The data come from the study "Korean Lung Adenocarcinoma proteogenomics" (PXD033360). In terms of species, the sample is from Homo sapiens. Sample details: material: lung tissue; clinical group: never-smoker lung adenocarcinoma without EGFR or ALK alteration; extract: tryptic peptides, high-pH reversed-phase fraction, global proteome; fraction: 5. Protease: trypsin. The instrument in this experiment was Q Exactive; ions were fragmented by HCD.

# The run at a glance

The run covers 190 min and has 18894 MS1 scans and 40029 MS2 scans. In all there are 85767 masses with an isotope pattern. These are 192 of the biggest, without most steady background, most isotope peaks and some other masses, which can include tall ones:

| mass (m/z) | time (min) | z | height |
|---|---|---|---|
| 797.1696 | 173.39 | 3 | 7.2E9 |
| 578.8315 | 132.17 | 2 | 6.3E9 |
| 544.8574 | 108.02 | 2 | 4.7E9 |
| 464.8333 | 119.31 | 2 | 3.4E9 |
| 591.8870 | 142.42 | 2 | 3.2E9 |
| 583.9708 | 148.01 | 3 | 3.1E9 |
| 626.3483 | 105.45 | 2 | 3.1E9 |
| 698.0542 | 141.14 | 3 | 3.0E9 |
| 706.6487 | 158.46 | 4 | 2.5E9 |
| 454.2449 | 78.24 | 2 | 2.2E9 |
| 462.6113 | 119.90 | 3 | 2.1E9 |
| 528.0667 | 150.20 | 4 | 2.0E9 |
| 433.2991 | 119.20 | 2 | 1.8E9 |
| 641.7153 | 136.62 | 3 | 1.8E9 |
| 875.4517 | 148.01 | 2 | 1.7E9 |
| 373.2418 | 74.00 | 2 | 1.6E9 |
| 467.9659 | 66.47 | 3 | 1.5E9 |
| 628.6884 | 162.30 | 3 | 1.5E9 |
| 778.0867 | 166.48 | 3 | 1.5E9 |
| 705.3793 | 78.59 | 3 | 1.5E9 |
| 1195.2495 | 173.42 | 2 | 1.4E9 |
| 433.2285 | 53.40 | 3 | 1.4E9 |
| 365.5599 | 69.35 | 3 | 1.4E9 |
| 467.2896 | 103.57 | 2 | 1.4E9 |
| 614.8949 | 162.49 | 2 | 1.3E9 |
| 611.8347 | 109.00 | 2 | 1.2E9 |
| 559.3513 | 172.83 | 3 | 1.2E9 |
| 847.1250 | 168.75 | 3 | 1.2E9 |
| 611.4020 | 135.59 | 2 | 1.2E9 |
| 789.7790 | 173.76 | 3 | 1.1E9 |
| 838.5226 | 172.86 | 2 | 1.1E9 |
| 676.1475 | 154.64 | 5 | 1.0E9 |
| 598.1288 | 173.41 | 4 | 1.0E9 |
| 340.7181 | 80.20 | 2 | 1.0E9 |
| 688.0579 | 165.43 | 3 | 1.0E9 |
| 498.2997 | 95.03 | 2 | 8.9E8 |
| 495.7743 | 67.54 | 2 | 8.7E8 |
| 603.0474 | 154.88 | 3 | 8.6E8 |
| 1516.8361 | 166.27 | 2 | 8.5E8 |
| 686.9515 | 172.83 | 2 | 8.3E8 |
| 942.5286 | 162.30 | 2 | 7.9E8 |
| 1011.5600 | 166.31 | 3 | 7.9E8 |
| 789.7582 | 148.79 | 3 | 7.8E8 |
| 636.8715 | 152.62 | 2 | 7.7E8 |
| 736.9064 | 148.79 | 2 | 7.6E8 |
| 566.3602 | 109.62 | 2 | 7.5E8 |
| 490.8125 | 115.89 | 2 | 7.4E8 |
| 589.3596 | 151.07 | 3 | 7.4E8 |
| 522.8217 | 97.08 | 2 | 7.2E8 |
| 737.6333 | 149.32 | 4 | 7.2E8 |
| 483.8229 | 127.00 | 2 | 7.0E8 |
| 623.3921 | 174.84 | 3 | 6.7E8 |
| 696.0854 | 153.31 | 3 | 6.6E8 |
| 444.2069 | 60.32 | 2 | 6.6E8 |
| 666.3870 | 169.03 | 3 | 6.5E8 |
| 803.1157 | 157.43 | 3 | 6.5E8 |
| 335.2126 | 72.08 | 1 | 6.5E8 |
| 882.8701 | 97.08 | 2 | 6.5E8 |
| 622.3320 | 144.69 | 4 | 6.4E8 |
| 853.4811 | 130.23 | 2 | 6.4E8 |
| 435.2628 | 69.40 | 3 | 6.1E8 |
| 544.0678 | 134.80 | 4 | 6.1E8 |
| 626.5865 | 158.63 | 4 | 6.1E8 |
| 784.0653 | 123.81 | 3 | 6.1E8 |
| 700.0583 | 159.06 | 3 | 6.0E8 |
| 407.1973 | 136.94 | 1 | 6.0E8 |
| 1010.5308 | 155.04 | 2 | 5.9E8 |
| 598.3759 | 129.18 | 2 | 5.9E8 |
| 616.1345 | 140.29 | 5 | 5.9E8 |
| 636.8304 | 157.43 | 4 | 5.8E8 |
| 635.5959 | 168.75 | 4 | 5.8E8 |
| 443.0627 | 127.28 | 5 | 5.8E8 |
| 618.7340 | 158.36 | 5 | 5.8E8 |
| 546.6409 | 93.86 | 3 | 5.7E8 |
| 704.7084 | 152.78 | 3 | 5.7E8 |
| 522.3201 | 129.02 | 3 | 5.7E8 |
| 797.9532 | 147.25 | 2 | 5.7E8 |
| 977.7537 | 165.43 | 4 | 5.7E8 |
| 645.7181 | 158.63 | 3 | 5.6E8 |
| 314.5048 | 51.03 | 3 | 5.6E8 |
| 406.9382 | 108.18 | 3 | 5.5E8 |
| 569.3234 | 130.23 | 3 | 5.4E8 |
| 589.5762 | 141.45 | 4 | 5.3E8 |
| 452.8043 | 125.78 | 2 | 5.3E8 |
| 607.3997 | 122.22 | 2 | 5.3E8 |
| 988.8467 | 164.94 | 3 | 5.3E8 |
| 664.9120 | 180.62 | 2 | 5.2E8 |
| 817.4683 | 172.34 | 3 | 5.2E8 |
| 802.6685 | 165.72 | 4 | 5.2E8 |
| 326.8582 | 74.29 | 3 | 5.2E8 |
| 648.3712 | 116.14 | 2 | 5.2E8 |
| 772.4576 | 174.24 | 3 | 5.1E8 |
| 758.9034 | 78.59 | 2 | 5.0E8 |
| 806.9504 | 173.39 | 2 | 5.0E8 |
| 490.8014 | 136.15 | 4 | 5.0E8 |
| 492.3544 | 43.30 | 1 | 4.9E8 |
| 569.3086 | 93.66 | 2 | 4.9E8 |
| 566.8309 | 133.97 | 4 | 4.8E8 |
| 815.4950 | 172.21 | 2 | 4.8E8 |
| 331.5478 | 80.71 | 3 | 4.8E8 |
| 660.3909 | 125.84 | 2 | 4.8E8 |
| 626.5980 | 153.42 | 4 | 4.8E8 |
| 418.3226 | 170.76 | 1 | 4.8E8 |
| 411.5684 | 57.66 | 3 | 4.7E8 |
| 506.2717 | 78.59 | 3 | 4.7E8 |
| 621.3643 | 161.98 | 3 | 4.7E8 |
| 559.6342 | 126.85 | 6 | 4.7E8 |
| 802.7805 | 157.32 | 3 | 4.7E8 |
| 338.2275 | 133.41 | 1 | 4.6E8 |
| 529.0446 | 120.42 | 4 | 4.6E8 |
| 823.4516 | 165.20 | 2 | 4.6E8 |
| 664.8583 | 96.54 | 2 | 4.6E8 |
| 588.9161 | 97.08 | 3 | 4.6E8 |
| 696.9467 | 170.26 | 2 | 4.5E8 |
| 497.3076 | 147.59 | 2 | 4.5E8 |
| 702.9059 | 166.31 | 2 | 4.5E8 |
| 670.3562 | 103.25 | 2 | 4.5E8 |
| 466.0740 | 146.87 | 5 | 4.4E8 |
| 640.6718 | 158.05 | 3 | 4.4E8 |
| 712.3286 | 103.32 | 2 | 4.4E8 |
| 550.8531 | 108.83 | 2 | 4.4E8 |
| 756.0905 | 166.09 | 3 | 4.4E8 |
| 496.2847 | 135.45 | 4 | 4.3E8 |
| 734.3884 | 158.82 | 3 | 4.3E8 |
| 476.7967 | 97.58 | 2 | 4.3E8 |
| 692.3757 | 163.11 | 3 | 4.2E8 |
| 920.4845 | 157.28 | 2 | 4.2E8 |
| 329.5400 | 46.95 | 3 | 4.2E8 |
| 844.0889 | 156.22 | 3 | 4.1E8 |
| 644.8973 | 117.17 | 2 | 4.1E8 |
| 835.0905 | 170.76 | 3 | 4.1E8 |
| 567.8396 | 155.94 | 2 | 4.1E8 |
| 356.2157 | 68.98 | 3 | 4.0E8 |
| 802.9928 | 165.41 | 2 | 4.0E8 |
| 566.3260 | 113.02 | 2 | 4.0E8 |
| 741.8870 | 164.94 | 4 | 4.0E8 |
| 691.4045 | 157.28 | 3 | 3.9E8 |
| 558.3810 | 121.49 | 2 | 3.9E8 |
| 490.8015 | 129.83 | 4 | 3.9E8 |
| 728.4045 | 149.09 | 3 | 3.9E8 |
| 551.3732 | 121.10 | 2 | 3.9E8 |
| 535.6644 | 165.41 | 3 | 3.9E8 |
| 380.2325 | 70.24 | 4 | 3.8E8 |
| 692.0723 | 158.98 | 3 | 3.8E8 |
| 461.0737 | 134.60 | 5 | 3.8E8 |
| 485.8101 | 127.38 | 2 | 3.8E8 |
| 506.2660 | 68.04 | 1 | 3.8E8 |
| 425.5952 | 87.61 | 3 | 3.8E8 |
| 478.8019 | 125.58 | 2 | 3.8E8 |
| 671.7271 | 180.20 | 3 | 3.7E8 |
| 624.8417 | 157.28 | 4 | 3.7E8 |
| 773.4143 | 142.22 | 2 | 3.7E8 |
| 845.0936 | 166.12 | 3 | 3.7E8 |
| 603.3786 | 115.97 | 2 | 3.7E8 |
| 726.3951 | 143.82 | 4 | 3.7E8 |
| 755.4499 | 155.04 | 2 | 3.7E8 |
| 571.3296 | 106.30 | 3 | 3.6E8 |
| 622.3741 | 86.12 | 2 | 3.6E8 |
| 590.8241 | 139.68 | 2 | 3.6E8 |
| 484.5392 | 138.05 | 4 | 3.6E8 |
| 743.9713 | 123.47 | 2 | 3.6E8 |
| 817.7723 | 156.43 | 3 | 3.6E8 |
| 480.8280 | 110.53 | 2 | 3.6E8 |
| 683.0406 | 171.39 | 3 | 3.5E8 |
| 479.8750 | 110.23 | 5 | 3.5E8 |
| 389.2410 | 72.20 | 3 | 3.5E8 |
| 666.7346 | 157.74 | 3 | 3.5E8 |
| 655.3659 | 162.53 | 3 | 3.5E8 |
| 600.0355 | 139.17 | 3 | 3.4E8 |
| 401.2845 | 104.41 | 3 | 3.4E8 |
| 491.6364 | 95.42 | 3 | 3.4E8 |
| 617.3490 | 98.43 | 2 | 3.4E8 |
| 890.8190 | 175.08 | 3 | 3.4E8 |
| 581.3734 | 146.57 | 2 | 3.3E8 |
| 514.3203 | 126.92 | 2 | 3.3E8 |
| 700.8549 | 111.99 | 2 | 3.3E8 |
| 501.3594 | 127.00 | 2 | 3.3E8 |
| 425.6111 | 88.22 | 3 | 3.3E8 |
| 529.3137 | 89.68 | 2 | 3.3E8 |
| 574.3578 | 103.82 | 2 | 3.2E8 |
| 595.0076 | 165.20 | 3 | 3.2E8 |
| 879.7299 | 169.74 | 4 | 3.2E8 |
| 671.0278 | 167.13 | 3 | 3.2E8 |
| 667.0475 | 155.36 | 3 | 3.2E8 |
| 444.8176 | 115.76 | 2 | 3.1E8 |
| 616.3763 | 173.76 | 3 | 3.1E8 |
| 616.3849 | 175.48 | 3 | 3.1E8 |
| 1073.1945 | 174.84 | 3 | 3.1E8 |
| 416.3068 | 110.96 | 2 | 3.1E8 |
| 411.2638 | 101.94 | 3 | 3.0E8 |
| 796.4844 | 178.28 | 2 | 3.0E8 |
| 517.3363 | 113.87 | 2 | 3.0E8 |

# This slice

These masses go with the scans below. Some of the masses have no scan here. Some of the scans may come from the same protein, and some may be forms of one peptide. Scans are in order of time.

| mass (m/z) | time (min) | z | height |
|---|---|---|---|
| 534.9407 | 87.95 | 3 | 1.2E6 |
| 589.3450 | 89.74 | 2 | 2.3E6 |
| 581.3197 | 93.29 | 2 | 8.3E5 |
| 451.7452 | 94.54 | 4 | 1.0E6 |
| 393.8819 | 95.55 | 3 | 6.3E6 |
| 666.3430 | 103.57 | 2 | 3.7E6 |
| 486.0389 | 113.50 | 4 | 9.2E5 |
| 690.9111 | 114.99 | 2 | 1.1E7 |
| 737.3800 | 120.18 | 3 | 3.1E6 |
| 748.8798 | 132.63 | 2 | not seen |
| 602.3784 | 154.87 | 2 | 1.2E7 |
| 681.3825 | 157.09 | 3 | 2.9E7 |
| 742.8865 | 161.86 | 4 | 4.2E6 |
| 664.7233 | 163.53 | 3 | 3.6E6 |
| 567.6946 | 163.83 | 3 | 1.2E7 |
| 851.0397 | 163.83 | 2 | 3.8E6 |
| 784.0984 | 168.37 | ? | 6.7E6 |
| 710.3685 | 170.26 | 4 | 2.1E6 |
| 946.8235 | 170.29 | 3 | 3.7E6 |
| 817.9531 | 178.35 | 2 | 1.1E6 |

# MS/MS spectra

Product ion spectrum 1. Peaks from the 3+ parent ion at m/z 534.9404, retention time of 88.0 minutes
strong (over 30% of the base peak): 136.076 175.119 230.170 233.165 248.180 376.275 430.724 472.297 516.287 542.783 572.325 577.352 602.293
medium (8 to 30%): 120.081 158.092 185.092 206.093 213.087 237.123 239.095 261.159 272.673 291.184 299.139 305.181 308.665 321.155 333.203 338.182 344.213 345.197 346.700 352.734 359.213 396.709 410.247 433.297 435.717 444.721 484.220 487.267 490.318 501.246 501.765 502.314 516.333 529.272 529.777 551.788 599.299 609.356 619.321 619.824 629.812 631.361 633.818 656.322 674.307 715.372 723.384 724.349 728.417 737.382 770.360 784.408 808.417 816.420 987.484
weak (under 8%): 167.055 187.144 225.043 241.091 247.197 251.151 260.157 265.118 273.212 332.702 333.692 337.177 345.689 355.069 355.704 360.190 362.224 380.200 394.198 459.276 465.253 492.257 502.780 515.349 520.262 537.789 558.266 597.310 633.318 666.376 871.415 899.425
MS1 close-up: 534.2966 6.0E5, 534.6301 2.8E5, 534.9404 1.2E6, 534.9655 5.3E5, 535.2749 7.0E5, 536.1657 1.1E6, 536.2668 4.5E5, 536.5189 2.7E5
Fragment assignments: 136.076 imm(Y) | 158.092 y1-17 | 175.119 y1 | 230.170 whole tag | 251.151 b2^2+ | 308.665 b3^2+ | 321.155 y2-17 | 337.177 b4^2+ | 338.182 y2 | 345.197 b1 | 394.198 b5^2+ | 435.717 b6-18^2+ | 444.721 b6^2+ | 484.220 y3-17 | 492.257 b7-18^2+ | 501.246 y3 | 542.783 b8-18^2+ | 551.788 b8^2+ | 599.299 b3-17 | 602.293 y4 | 629.812 y10^2+ | 633.318 b9^2+ | 656.322 b4-17 | 715.372 y5 | 770.360 b5-17 | 816.420 y6 | 871.415 b6-17 | 987.484 y8
Suggested sequence: [TMT6plex]-DRDGNTLTYYR
Confidence: confident
Source protein: Complement component C9 (C9, P02748)

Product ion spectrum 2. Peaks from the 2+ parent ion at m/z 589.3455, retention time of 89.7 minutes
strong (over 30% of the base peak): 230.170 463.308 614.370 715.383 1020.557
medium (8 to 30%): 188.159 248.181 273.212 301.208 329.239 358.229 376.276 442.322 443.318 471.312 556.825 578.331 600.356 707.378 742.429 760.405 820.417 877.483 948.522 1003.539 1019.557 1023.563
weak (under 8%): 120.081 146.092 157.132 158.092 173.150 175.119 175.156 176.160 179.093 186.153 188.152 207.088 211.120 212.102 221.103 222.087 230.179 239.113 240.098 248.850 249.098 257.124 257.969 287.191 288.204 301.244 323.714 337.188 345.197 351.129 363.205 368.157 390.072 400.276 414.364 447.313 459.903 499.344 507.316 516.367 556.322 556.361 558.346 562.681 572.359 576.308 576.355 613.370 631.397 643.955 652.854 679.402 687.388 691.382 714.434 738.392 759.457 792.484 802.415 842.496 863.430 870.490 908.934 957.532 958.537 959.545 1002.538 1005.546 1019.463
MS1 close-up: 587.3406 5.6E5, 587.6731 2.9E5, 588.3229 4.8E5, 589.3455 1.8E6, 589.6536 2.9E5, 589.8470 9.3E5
Fragment assignments: 230.170 whole tag | 273.212 a1 | 301.208 b1 | 358.229 b2 | 376.276 y1 | 443.318 a3 | 463.308 y2 | 471.312 b3 | 572.359 a4 | 578.331 y3 | 600.356 b4 | 687.388 a5 | 707.378 y4 | 715.383 b5 | 802.415 b6 | 877.483 y6
Suggested sequence: [TMT6plex]-AGIEDSK[TMT6plex]
Confidence: leaning
Also possible: [TMT6plex]-AGLEDSK[TMT6plex] (doubtful)
These differ only by I and L, which have the same mass.
Source protein: PCI domain-containing protein 2 (PCID2, Q5JVF3) (or a close relative)

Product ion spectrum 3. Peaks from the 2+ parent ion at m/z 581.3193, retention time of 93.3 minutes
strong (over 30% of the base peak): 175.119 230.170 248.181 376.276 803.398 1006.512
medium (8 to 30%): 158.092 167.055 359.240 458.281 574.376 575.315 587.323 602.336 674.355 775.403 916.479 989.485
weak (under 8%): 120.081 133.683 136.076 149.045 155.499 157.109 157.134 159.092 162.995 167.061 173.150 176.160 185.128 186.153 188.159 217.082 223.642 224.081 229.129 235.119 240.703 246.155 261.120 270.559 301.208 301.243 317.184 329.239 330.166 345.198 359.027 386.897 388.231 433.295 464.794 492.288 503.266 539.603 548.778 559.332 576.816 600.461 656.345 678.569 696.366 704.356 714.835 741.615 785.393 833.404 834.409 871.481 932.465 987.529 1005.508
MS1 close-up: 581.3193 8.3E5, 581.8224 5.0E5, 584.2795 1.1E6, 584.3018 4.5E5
Fragment assignments: 157.109 y1-18 | 158.092 y1-17 | 175.119 y1 | 229.129 y2-17 | 230.170 whole tag | 246.155 y2 | 301.243 a1 | 329.239 b1 | 330.166 int. SEL | 359.240 y3 | 458.281 b2 | 559.332 a3 | 575.315 y5 | 587.323 b3 | 656.345 b4-18 | 674.355 b4 | 704.356 y6 | 775.403 a5 | 785.393 b5-18 | 803.398 b5 | 833.404 y7 | 916.479 b6
Suggested sequence: [TMT6plex]-VEESELAR
Confidence: confident
Source protein: Complement component C9 (C9, P02748)

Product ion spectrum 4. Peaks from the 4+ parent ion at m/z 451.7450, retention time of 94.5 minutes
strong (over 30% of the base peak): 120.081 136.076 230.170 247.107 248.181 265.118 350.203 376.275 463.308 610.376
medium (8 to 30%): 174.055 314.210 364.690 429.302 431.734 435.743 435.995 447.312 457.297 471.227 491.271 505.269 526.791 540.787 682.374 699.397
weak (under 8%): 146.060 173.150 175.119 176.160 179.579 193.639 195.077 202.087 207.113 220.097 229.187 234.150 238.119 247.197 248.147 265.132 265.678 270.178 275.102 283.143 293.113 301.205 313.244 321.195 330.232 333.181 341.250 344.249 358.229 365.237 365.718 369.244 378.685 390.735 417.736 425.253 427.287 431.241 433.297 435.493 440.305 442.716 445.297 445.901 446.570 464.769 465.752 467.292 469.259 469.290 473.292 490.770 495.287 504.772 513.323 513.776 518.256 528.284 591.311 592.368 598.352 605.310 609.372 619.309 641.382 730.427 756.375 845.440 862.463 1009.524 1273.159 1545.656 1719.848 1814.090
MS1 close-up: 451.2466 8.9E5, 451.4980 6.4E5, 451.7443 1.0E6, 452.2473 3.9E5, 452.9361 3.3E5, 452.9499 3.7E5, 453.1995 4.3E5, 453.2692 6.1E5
Fragment assignments: 120.081 imm(F) | 136.076 imm(Y) | 193.639 b1^2+ | 230.170 whole tag | 350.203 b4^2+ | 376.275 y1 | 429.302 y2-18 | 431.734 b5^2+ | 435.493 prec-64^4+ | 435.743 prec-64^4+ iso1 | 435.995 prec-64^4+ iso2 | 447.312 y2 | 505.269 b6^2+ | 540.787 b7^2+ | 605.310 b8^2+ | 682.374 b4-17 | 699.397 b4 | 730.427 y5-64 | 845.440 b5-17 | 862.463 b5 | 1009.524 b6
Suggested sequence: [TMT6plex]-RPTDYFAEM[Oxidation]AK[TMT6plex] as its M+1 isotope
Confidence: confident
Source protein: Probable rRNA-processing protein EBP2 (EBNA1BP2, Q99848)

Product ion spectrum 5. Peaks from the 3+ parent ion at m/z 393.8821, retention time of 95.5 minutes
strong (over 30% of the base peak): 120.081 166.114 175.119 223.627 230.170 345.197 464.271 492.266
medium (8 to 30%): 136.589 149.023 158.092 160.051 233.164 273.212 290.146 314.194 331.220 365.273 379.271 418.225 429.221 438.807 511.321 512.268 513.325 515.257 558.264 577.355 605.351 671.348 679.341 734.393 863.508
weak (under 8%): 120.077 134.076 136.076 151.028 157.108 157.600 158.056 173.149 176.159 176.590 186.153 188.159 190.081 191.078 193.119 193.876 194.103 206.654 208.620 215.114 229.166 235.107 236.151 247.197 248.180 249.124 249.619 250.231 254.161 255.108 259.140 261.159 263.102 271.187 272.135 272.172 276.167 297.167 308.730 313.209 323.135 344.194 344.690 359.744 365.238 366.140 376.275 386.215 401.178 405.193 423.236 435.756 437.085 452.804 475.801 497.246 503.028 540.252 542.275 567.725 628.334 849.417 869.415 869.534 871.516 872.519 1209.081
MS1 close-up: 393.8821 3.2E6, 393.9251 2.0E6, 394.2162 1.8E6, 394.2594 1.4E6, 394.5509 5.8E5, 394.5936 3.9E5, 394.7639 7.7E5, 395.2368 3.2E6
Fragment assignments: 120.081 imm(F) | 157.108 y1-18 | 157.600 y2-17^2+ | 158.092 y1-17 | 166.114 y2^2+ | 175.119 y1 | 215.114 y3-17^2+ | 223.627 y3^2+ | 230.170 whole tag | 233.164 int. FL-28 | 261.159 int. FL | 272.135 int. DR | 313.209 y2-18 | 314.194 y2-17 | 331.220 y2 | 344.690 y5^2+ | 345.197 b1 | 401.178 int. EDR | 418.225 y6^2+ | 429.221 y3-17 | 464.271 a2 | 492.266 b2 | 558.264 y4-17 | 577.355 a3 | 605.351 b3 | 671.348 y5-17 | 734.393 b4 | 849.417 b5
Suggested sequence: [TMT6plex]-DFLEDRR
Confidence: confident
Source protein: HLA class II histocompatibility antigen, DR beta 5 chain (HLA-DRB5, Q30154)

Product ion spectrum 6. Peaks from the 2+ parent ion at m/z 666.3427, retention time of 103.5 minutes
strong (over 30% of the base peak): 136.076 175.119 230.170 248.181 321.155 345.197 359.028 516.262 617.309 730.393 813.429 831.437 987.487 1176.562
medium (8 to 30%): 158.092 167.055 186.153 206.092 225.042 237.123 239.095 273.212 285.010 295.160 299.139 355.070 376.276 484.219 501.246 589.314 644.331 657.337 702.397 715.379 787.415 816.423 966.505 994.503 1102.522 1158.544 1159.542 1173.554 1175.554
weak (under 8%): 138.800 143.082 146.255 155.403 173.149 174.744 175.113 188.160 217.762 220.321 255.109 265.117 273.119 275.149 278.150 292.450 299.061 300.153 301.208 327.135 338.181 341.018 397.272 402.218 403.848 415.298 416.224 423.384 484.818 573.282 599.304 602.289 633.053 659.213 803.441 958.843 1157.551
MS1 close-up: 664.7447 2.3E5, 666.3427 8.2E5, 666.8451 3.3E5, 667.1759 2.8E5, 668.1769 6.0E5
Against scan 1, this peptide measures about 271.13 Da lighter. Shared peaks include that scan's b1, y1, y2, y3, y4, y5, y6 and y8.
Fragment assignments: 136.076 imm(Y) | 158.092 y1-17 | 175.119 y1 | 230.170 whole tag | 237.123 int. TY-28 | 255.109 int. GNT-18 | 265.117 int. TY | 273.119 int. GNT | 299.139 int. YY-28 | 321.155 y2-17 | 327.135 int. YY | 338.181 y2 | 345.197 b1 | 402.218 b2 | 484.219 y3-17 | 501.246 y3 | 516.262 b3 | 589.314 a4 | 599.304 b4-18 | 602.289 y4 | 617.309 b4 | 657.337 prec-18^2+ | 702.397 a5 | 715.379 y5 | 730.393 b5 | 803.441 a6 | 813.429 b6-18 | 816.423 y6 | 831.437 b6 | 966.505 a7 | 987.487 y8 | 994.503 b7
Suggested sequence: [TMT6plex]-DGNTLTYYR
Confidence: confident
Source protein: Complement component C9 (C9, P02748)

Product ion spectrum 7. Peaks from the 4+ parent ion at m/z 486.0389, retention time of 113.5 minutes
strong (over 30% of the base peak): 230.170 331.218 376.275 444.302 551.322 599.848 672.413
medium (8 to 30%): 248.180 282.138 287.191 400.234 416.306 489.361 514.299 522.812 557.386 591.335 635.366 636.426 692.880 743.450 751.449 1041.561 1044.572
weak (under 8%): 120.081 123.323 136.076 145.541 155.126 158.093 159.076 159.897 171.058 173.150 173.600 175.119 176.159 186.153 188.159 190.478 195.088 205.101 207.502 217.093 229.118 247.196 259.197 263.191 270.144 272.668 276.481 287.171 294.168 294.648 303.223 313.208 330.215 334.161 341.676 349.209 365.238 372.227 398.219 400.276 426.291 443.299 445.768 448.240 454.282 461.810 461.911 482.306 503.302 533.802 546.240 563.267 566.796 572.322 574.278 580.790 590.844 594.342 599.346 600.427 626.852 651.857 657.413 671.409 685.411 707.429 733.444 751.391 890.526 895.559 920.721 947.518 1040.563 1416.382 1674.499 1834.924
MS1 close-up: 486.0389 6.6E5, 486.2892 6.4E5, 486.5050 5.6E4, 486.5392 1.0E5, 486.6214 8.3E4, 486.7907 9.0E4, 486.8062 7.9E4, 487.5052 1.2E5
Fragment assignments: 120.081 imm(F) | 195.088 int. GH | 229.118 int. ID | 230.170 whole tag | 294.168 int. HR | 303.223 a1 | 331.218 b1 | 376.275 y1 | 400.234 y8^3+ | 416.306 a2 | 426.291 b2-18 | 444.302 b2 | 445.768 y5-17^2+ | 448.240 int. PGHR | 454.282 y5^2+ | 489.361 y2 | 514.299 y6-17^2+ | 522.812 y6^2+ | 551.322 y7^2+ | 557.386 b3 | 563.267 int. PGHRD | 590.844 y8-18^2+ | 591.335 y8-17^2+ | 599.848 y8^2+ | 626.852 y9-17^2+ | 635.366 y9^2+ | 636.426 y3 | 672.413 b4 | 692.880 y10^2+ | 733.444 y4-18 | 743.450 b5 | 751.449 y4 | 890.526 y5-17
Suggested sequence: [TMT6plex]-TIIDAPGHRDFIK[TMT6plex]
Confidence: confident
Source protein: Elongation factor 1-alpha 1 (EEF1A1, P68104) (or a close relative)

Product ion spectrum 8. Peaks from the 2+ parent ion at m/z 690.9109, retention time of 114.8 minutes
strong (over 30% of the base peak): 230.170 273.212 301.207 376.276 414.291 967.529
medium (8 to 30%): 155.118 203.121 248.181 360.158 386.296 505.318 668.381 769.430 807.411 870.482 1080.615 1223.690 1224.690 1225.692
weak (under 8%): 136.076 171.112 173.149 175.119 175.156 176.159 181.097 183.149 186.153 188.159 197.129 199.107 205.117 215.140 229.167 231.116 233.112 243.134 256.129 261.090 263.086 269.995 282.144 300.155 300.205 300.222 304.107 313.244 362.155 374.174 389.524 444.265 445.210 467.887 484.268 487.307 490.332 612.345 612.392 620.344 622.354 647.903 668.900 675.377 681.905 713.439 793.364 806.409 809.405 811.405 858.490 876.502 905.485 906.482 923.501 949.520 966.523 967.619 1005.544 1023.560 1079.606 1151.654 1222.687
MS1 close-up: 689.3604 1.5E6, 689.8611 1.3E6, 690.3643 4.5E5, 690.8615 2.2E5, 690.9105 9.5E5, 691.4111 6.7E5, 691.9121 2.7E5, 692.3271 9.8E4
Fragment assignments: 136.076 imm(Y) | 171.112 int. PT-28 | 181.097 int. PT-18 | 199.107 int. PT | 230.170 whole tag | 273.212 a1 | 282.144 int. PTT-18 | 300.155 int. PTT | 301.207 b1 | 376.276 y1 | 386.296 a2 | 414.291 b2 | 484.268 y6^2+ | 487.307 y2-18 | 505.318 y2 | 612.392 b4 | 668.381 y3 | 681.905 prec-18^2+ | 713.439 b5 | 769.430 y4 | 858.490 b6-18 | 870.482 y5 | 876.502 b6 | 949.520 y6-18 | 967.529 y6 | 1005.544 b7 | 1080.615 y7
Suggested sequence: [TMT6plex]-ALPTTYEK[TMT6plex]
Confidence: confident
Source protein: Complement component C9 (C9, P02748)

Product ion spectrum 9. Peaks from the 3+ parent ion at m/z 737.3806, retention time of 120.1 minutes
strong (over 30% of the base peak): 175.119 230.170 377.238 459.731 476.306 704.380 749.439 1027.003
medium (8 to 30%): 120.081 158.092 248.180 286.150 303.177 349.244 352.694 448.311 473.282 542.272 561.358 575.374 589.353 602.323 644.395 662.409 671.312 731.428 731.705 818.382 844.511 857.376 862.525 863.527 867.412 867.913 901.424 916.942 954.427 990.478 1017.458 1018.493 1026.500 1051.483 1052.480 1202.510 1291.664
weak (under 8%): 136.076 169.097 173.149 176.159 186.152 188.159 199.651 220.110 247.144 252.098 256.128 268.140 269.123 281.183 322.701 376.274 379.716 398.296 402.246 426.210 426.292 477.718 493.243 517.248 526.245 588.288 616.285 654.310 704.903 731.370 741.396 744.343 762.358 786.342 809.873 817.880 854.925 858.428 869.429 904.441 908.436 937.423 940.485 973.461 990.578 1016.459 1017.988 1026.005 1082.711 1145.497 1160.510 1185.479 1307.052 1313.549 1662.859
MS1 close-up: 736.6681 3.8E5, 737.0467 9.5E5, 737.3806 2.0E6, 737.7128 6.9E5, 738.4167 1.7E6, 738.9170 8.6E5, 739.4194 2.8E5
Fragment assignments: 120.081 imm(F) | 158.092 y1-17 | 175.119 y1 | 230.170 whole tag | 286.150 y2-17 | 303.177 y2 | 349.244 a1 | 377.238 b1 | 379.716 y6^2+ | 402.246 y3 | 448.311 a2 | 459.731 y7^2+ | 473.282 y4 | 476.306 b2 | 517.248 y8^2+ | 575.374 b3 | 602.323 y5 | 644.395 b4-18 | 662.409 b4 | 731.370 prec-17^3+ | 731.428 b5-18 | 731.705 prec-17^3+ iso1 | 741.396 y6-17 | 749.439 b5 | 817.880 y14^2+ | 818.382 y14^2+ iso1 | 844.511 b6-18 | 862.525 b6 | 863.527 b6 iso1 | 867.412 y15^2+ | 867.913 y15^2+ iso1 | 901.424 y7-17 | 904.441 b14^2+ | 908.436 y16-17^2+ | 916.942 y16^2+ | 990.578 b7 | 1016.459 y8-17 | 1017.458 y8-17 iso1 | 1145.497 y9-17 | 1202.510 y10-17 | 1291.664 b10
Suggested sequence: [TMT6plex]-FVVSSLQGEDC[Carbamidomethyl]REAVQR as its M+1 isotope
Confidence: confident
Source protein: COMM domain-containing protein 5 (COMMD5, Q9GZQ3)

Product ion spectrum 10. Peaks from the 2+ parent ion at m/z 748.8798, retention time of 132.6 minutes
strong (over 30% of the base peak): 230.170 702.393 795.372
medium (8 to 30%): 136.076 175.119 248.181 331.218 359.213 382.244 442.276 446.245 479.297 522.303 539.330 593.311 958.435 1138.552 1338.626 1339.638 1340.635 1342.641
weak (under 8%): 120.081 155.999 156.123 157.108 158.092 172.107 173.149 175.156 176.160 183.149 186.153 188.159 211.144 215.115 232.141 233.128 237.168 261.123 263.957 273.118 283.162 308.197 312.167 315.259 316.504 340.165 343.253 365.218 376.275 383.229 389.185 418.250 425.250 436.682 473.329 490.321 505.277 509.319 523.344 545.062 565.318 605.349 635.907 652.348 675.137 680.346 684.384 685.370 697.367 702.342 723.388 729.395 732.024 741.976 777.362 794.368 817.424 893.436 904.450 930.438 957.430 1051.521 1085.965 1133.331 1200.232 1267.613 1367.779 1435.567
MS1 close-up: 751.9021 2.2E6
Fragment assignments: 120.081 imm(F) | 136.076 imm(Y) | 157.108 y1-18 | 158.092 y1-17 | 175.119 y1 | 183.149 int. PL-28 | 211.144 int. PL | 215.115 y2-17 | 230.170 whole tag | 232.141 y2 | 233.128 int. YP-28 | 261.123 int. YP | 308.197 int. PPL | 331.218 a1 | 359.213 b1 | 365.218 int. PPLG | 418.250 a2 | 425.250 y4-17 | 442.276 y4 | 446.245 b2 | 522.303 y5-17 | 539.330 y5 | 565.318 a3 | 593.311 b3 | 652.348 a4 | 680.346 b4 | 685.370 y6-17 | 702.393 y6 | 777.362 b5-18 | 795.372 b5 | 817.424 y7 | 904.450 y8 | 930.438 a6 | 958.435 b6 | 1051.521 y9 | 1138.552 y10
Suggested sequence: [TMT6plex]-ESFSDYPPLGR
Confidence: confident
Source protein: Elongation factor 1-alpha 1 (EEF1A1, P68104) (or a close relative)

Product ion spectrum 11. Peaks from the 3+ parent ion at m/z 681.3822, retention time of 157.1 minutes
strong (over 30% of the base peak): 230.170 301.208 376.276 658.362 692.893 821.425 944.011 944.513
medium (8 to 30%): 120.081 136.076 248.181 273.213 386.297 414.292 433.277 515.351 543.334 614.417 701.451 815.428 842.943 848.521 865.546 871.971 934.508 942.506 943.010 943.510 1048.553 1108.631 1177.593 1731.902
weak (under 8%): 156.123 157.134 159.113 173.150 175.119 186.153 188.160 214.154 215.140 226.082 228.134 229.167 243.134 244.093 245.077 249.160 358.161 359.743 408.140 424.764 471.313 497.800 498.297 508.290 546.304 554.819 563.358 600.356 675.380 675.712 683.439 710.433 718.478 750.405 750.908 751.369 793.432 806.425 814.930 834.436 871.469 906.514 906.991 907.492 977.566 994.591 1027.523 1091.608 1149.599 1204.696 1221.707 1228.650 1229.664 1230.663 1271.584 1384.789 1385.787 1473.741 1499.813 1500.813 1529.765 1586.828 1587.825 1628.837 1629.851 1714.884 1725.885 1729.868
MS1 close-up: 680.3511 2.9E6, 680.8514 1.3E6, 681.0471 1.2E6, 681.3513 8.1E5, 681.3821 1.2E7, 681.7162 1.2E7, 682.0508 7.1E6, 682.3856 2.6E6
Fragment assignments: 120.081 imm(F) | 136.076 imm(Y) | 215.140 int. IE-28 | 226.082 int. NE-18 | 228.134 int. IN | 230.170 whole tag | 243.134 int. IE | 244.093 int. NE | 245.077 int. ED | 273.213 a1 | 301.208 b1 | 358.161 int. IED | 359.743 y4^2+ | 376.276 y1 | 386.297 a2 | 408.140 int. EDY | 414.292 b2 | 424.764 y5-17^2+ | 433.277 y5^2+ | 497.800 y6^2+ | 498.297 y6^2+ iso1 | 515.351 y2-17 | 543.334 b3 | 546.304 y7-17^2+ | 554.819 y7^2+ | 614.417 y3-17 | 658.362 b4 | 675.380 prec-18^3+ | 675.712 prec-17^3+ | 692.893 y9^2+ | 701.451 y4-17 | 718.478 y4 | 750.405 y10^2+ | 750.908 y10^2+ iso1 | 793.432 a5 | 814.930 y11^2+ | 815.428 y11^2+ iso1 | 821.425 b5 | 848.521 y5-17 | 865.546 y5 | 871.469 y12^2+ | 871.971 y12^2+ iso1 | 906.514 a6 | 934.508 b6 | 977.566 y6-17 | 994.591 y6 | 1048.553 b7 | 1091.608 y7-17 | 1108.631 y7 | 1149.599 a8 | 1177.593 b8 | 1204.696 y8-17 | 1221.707 y8 | 1384.789 y9 | 1385.787 y9 iso1 | 1499.813 y10 | 1500.813 y10 iso1 | 1628.837 y11
Suggested sequence: [TMT6plex]-AIEDYINEFSVRK[TMT6plex]
Confidence: confident
Source protein: Complement component C9 (C9, P02748)

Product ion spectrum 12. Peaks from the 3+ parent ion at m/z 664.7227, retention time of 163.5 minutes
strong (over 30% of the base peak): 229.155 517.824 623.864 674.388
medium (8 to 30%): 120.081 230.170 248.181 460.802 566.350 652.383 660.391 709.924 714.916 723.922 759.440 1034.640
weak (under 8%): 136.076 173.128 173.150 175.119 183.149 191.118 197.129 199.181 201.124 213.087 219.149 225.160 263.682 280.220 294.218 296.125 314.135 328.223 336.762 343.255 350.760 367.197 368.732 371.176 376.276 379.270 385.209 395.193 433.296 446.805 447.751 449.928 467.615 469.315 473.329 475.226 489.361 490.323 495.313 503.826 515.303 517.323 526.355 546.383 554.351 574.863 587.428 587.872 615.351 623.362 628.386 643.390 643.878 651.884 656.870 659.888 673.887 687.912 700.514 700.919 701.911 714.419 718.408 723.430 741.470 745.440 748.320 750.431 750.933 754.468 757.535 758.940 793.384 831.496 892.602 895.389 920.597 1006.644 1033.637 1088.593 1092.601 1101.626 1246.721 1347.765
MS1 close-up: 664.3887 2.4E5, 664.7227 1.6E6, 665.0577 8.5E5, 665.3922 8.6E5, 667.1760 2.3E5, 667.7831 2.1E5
Fragment assignments: 120.081 imm(F) | 136.076 imm(Y) | 173.128 int. TV-28 | 197.129 int. VP | 201.124 int. TV | 213.087 int. PD | 229.155 y2 | 230.170 whole tag | 294.218 b1^2+ | 296.125 int. PDT-18 | 314.135 int. PDT | 328.223 y3 | 350.760 b2^2+ | 379.270 b3^2+ | 460.802 b4^2+ | 517.824 b5^2+ | 566.350 b6^2+ | 587.428 b1 | 615.351 b7-17^2+ | 623.864 b7^2+ | 674.388 b8^2+ | 700.514 b2 | 714.916 b9-18^2+ | 723.922 b9^2+ | 750.431 b10-18^2+ | 750.933 b10-17^2+ | 757.535 b3 | 759.440 b10^2+ | 892.602 a4 | 920.597 b4 | 1006.644 a5 | 1034.640 b5 | 1246.721 b7 | 1347.765 b8
Suggested sequence: [TMT6plex]-K[TMT6plex]IGYNPDTVAFVPI
Confidence: confident
Source protein: Elongation factor 1-alpha 1 (EEF1A1, P68104) (or a close relative)

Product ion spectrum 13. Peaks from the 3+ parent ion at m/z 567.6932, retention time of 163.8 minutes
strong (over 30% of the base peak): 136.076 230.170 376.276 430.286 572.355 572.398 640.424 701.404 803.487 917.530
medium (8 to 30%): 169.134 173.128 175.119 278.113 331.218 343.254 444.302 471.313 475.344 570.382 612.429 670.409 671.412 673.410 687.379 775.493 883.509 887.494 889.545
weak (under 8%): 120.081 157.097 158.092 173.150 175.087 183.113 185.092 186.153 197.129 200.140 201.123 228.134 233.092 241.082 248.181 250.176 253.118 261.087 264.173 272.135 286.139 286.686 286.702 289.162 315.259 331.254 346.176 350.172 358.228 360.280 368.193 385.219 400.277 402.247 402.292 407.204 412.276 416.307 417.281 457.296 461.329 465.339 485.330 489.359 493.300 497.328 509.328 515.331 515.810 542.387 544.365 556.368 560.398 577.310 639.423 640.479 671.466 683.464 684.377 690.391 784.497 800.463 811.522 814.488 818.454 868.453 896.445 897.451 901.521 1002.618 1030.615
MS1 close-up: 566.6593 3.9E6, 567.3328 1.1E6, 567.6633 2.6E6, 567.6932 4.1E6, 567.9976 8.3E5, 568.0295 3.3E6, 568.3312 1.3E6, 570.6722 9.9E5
Fragment assignments: 136.076 imm(Y) | 157.097 int. SP-28 | 169.134 int. VP-28 | 185.092 int. SP | 197.129 int. VP | 200.140 int. NL-28 | 228.134 int. NL | 230.170 whole tag | 278.113 int. YN | 286.702 y3^2+ | 315.259 a1 | 343.254 b1 | 376.276 y1 | 402.292 a2 | 412.276 b2-18 | 430.286 b2 | 475.344 y2 | 509.328 b3-18 | 572.398 y3 | 612.429 a4 | 640.424 b4 | 671.466 y4 | 775.493 a5 | 803.487 b5 | 917.530 b6 | 1002.618 a7 | 1030.615 b7
Suggested sequence: [TMT6plex]-LSPIYNLVPVK[TMT6plex]
Confidence: confident
Source protein: Complement component C9 (C9, P02748)

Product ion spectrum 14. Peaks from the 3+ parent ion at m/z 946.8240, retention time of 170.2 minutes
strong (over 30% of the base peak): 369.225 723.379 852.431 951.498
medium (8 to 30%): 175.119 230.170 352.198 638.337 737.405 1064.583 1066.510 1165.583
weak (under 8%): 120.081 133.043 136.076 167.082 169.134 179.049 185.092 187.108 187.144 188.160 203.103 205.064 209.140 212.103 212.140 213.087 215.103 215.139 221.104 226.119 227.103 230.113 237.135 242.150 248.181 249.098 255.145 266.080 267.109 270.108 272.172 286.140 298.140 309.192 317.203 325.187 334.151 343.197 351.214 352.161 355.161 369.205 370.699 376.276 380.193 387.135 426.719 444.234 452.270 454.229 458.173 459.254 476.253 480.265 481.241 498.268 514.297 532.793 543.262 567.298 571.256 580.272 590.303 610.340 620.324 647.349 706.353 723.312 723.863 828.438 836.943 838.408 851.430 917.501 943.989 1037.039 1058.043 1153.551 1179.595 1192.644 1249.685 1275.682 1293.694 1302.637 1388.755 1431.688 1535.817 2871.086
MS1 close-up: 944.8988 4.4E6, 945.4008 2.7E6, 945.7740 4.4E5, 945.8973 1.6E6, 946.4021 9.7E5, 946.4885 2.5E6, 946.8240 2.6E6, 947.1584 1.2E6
Fragment assignments: 136.076 imm(Y) | 175.119 y1 | 185.092 int. DP-28 | 187.108 int. VD-28 | 187.144 int. TL-28 | 209.140 int. HV-28 | 212.103 int. QT-18 | 213.087 int. DP | 215.103 int. VD | 215.139 int. TL | 226.119 int. PQ | 227.103 int. EP | 230.113 int. QT | 230.170 whole tag | 237.135 int. HV | 242.150 int. LQ | 249.098 int. EH-18 | 255.145 y2-17 | 267.109 int. EH | 272.172 y2 | 286.140 int. AVD | 317.203 b1 | 325.187 int. LQT-18 | 343.197 int. LQT | 351.214 y3-18 | 352.161 int. HVD | 352.198 y3-17 | 355.161 int. PQE | 369.225 y3 | 380.193 int. LEH | 452.270 a2 | 454.229 int. LDPQ | 476.253 y8^2+ | 480.265 b2 | 481.241 y4-17 | 498.268 y4 | 567.298 b3 | 610.340 a4 | 620.324 b4-18 | 638.337 b4 | 706.353 y6-17 | 723.379 y6 | 737.405 b5 | 836.943 b13^2+ | 838.408 y7 | 852.431 b6 | 943.989 b15^2+ | 951.498 b7 | 1058.043 b17^2+ | 1064.583 b8 | 1066.510 y9 | 1165.583 y10 | 1179.595 y21^2+ | 1192.644 b9 | 1275.682 b10-18 | 1293.694 b10 | 1302.637 y11 | 1388.755 b11-18 | 1431.688 y12 | 1535.817 b12
Suggested sequence: [TMT6plex]-SYSAVDVLQTLEHVDLDPQEPPR as its M+1 isotope
Confidence: confident
Source protein: Malonyl-CoA-acyl carrier protein transacylase, mitochondrial (MCAT, Q8IVS2)

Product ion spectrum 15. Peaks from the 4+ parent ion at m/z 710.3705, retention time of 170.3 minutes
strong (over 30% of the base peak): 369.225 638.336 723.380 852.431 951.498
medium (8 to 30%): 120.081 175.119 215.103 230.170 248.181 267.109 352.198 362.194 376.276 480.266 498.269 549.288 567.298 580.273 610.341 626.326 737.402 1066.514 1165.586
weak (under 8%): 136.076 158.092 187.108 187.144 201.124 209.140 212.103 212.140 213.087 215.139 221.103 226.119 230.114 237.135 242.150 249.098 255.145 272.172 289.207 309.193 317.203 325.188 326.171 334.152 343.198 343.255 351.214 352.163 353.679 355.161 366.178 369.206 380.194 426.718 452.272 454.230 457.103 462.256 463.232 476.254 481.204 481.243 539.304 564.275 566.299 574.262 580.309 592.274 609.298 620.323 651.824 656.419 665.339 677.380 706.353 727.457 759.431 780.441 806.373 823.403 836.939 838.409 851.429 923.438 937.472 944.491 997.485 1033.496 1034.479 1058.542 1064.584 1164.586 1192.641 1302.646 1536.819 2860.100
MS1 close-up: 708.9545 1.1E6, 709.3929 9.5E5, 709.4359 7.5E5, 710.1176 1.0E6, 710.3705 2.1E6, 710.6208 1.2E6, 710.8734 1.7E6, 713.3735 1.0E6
Fragment assignments: 136.076 imm(Y) | 158.092 y1-17 | 175.119 y1 | 187.108 int. VD-28 | 187.144 int. TL-28 | 209.140 int. HV-28 | 212.103 int. QT-18 | 213.087 int. DP | 215.103 int. VD | 215.139 int. TL | 226.119 int. PQ | 230.114 int. QT | 230.170 whole tag | 237.135 int. HV | 242.150 int. LQ | 249.098 int. EH-18 | 255.145 y2-17 | 267.109 int. EH | 272.172 y2 | 289.207 a1 | 317.203 b1 | 325.188 int. LQT-18 | 326.171 int. LDP | 343.198 int. LQT | 351.214 y3-18 | 352.163 int. HVD | 352.198 y3-17 | 353.679 y6-17^2+ | 355.161 int. PQE | 362.194 y6^2+ | 366.178 int. EHV | 369.225 y3 | 380.194 int. LEH | 452.272 a2 | 454.230 int. LDPQ | 462.256 b2-18 | 480.266 b2 | 481.204 int. EHVD | 481.243 y4-17 | 498.269 y4 | 539.304 a3 | 567.298 b3 | 609.298 y5-17 | 610.341 a4 | 620.323 b4-18 | 626.326 y5 | 638.336 b4 | 651.824 y11^2+ | 706.353 y6-17 | 723.380 y6 | 737.402 b5 | 836.939 b13^2+ | 838.409 y7 | 852.431 b6 | 951.498 b7 | 1064.584 b8 | 1066.514 y9 | 1165.586 y10 | 1192.641 b9 | 1302.646 y11
Suggested sequence: [TMT6plex]-SYSAVDVLQTLEHVDLDPQEPPR as its M+1 isotope
Confidence: confident
Source protein: Malonyl-CoA-acyl carrier protein transacylase, mitochondrial (MCAT, Q8IVS2)

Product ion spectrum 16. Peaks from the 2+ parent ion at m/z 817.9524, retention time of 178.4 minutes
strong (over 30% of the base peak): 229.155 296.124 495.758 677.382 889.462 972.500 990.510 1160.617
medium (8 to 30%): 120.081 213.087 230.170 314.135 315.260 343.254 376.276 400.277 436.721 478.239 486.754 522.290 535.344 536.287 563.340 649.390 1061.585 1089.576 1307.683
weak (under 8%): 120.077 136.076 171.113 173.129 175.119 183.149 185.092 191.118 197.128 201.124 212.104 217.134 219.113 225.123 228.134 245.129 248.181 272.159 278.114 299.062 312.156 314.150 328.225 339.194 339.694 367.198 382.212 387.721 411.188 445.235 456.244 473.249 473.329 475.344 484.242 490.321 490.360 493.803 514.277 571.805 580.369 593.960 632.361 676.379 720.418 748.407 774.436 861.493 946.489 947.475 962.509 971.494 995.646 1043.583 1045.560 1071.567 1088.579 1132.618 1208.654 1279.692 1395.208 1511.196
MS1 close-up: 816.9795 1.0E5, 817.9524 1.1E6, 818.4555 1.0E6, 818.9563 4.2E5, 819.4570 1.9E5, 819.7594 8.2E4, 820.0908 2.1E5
Against scan 12, this peptide measures about 357.26 Da lighter. Recurring here: scan 12's y2 and y3. Moved by the same mass: scan 12's b2 to 343.254 (b1 here), b3 to 400.277 (b2 here), b4 to 563.340 (b3 here), b5 to 677.382 (b4 here), b7 to 889.462 (b6 here).
Fragment assignments: 120.081 imm(F) | 136.076 imm(Y) | 171.113 int. VA | 173.129 int. TV-28 | 185.092 int. PD-28 | 191.118 int. AF-28 | 197.128 int. VP | 201.124 int. TV | 212.104 int. NP | 213.087 int. PD | 219.113 int. AF | 229.155 y2 | 230.170 whole tag | 272.159 int. TVA | 278.114 int. YN | 296.124 int. PDT-18 | 314.135 int. PDT | 315.260 a1 | 328.225 y3 | 343.254 b1 | 400.277 b2 | 484.242 int. PDTVA | 535.344 a3 | 563.340 b3 | 649.390 a4 | 677.382 b4 | 774.436 b5 | 889.462 b6 | 962.509 a7 | 972.500 b7-18 | 990.510 b7 | 1061.585 a8 | 1071.567 b8-18 | 1089.576 b8 | 1132.618 a9 | 1160.617 b9 | 1279.692 a10 | 1307.683 b10
Suggested sequence: [TMT6plex]-IGYNPDTVAFVPI
Confidence: confident
Source protein: Elongation factor 1-alpha 1 (EEF1A1, P68104) (or a close relative)

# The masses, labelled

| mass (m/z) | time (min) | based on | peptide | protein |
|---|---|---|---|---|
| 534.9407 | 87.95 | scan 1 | [TMT6plex]-DRDGNTLTYYR | C9 |
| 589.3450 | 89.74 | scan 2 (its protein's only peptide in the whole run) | [TMT6plex]-AGIEDSK[TMT6plex] (I or L uncertain) | PCID2 (or a close relative) (rests on one peptide) |
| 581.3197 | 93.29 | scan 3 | [TMT6plex]-VEESELAR | C9 |
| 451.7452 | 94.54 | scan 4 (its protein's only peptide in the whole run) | [TMT6plex]-RPTDYFAEM[Oxidation]AK[TMT6plex] as its M+1 isotope | EBNA1BP2 (rests on one peptide) |
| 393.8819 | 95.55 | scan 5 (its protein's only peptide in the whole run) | [TMT6plex]-DFLEDRR | HLA-DRB5 (rests on one peptide) |
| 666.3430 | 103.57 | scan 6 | [TMT6plex]-DGNTLTYYR | C9 |
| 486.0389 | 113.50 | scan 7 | [TMT6plex]-TIIDAPGHRDFIK[TMT6plex] | EEF1A1 (or a close relative) |
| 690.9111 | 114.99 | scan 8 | [TMT6plex]-ALPTTYEK[TMT6plex] | C9 |
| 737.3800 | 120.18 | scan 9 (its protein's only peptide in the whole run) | [TMT6plex]-FVVSSLQGEDC[Carbamidomethyl]REAVQR as its M+1 isotope | COMMD5 (rests on one peptide) |
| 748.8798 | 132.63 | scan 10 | [TMT6plex]-ESFSDYPPLGR | EEF1A1 (or a close relative) |
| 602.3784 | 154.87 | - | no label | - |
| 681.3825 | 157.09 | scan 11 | [TMT6plex]-AIEDYINEFSVRK[TMT6plex] | C9 |
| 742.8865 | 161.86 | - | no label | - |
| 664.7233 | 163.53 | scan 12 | [TMT6plex]-K[TMT6plex]IGYNPDTVAFVPI | EEF1A1 (or a close relative) |
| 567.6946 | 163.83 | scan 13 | [TMT6plex]-LSPIYNLVPVK[TMT6plex] | C9 |
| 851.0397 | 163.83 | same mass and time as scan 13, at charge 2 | [TMT6plex]-LSPIYNLVPVK[TMT6plex] | C9 |
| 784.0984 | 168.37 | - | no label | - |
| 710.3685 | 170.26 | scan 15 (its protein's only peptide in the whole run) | [TMT6plex]-SYSAVDVLQTLEHVDLDPQEPPR as its M+1 isotope | MCAT (rests on one peptide) |
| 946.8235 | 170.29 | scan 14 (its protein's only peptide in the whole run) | [TMT6plex]-SYSAVDVLQTLEHVDLDPQEPPR as its M+1 isotope | MCAT (rests on one peptide) |
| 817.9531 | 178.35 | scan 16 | [TMT6plex]-IGYNPDTVAFVPI | EEF1A1 (or a close relative) |

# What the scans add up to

- Scans 1, 3, 6, 8, 11 and 13: 6 peptides of Complement component C9 (C9, P02748). These scans cover residues 147-154, 184-194, 325-332, 473-483 and 497-509 of its 559 residues.
- Scans 7, 10, 12 and 16: 4 peptides of Elongation factor 1-alpha 1 (EEF1A1, P68104). These scans cover residues 88-100, 180-193 and 413-423 of its 462 residues. Each could also come from a close relative.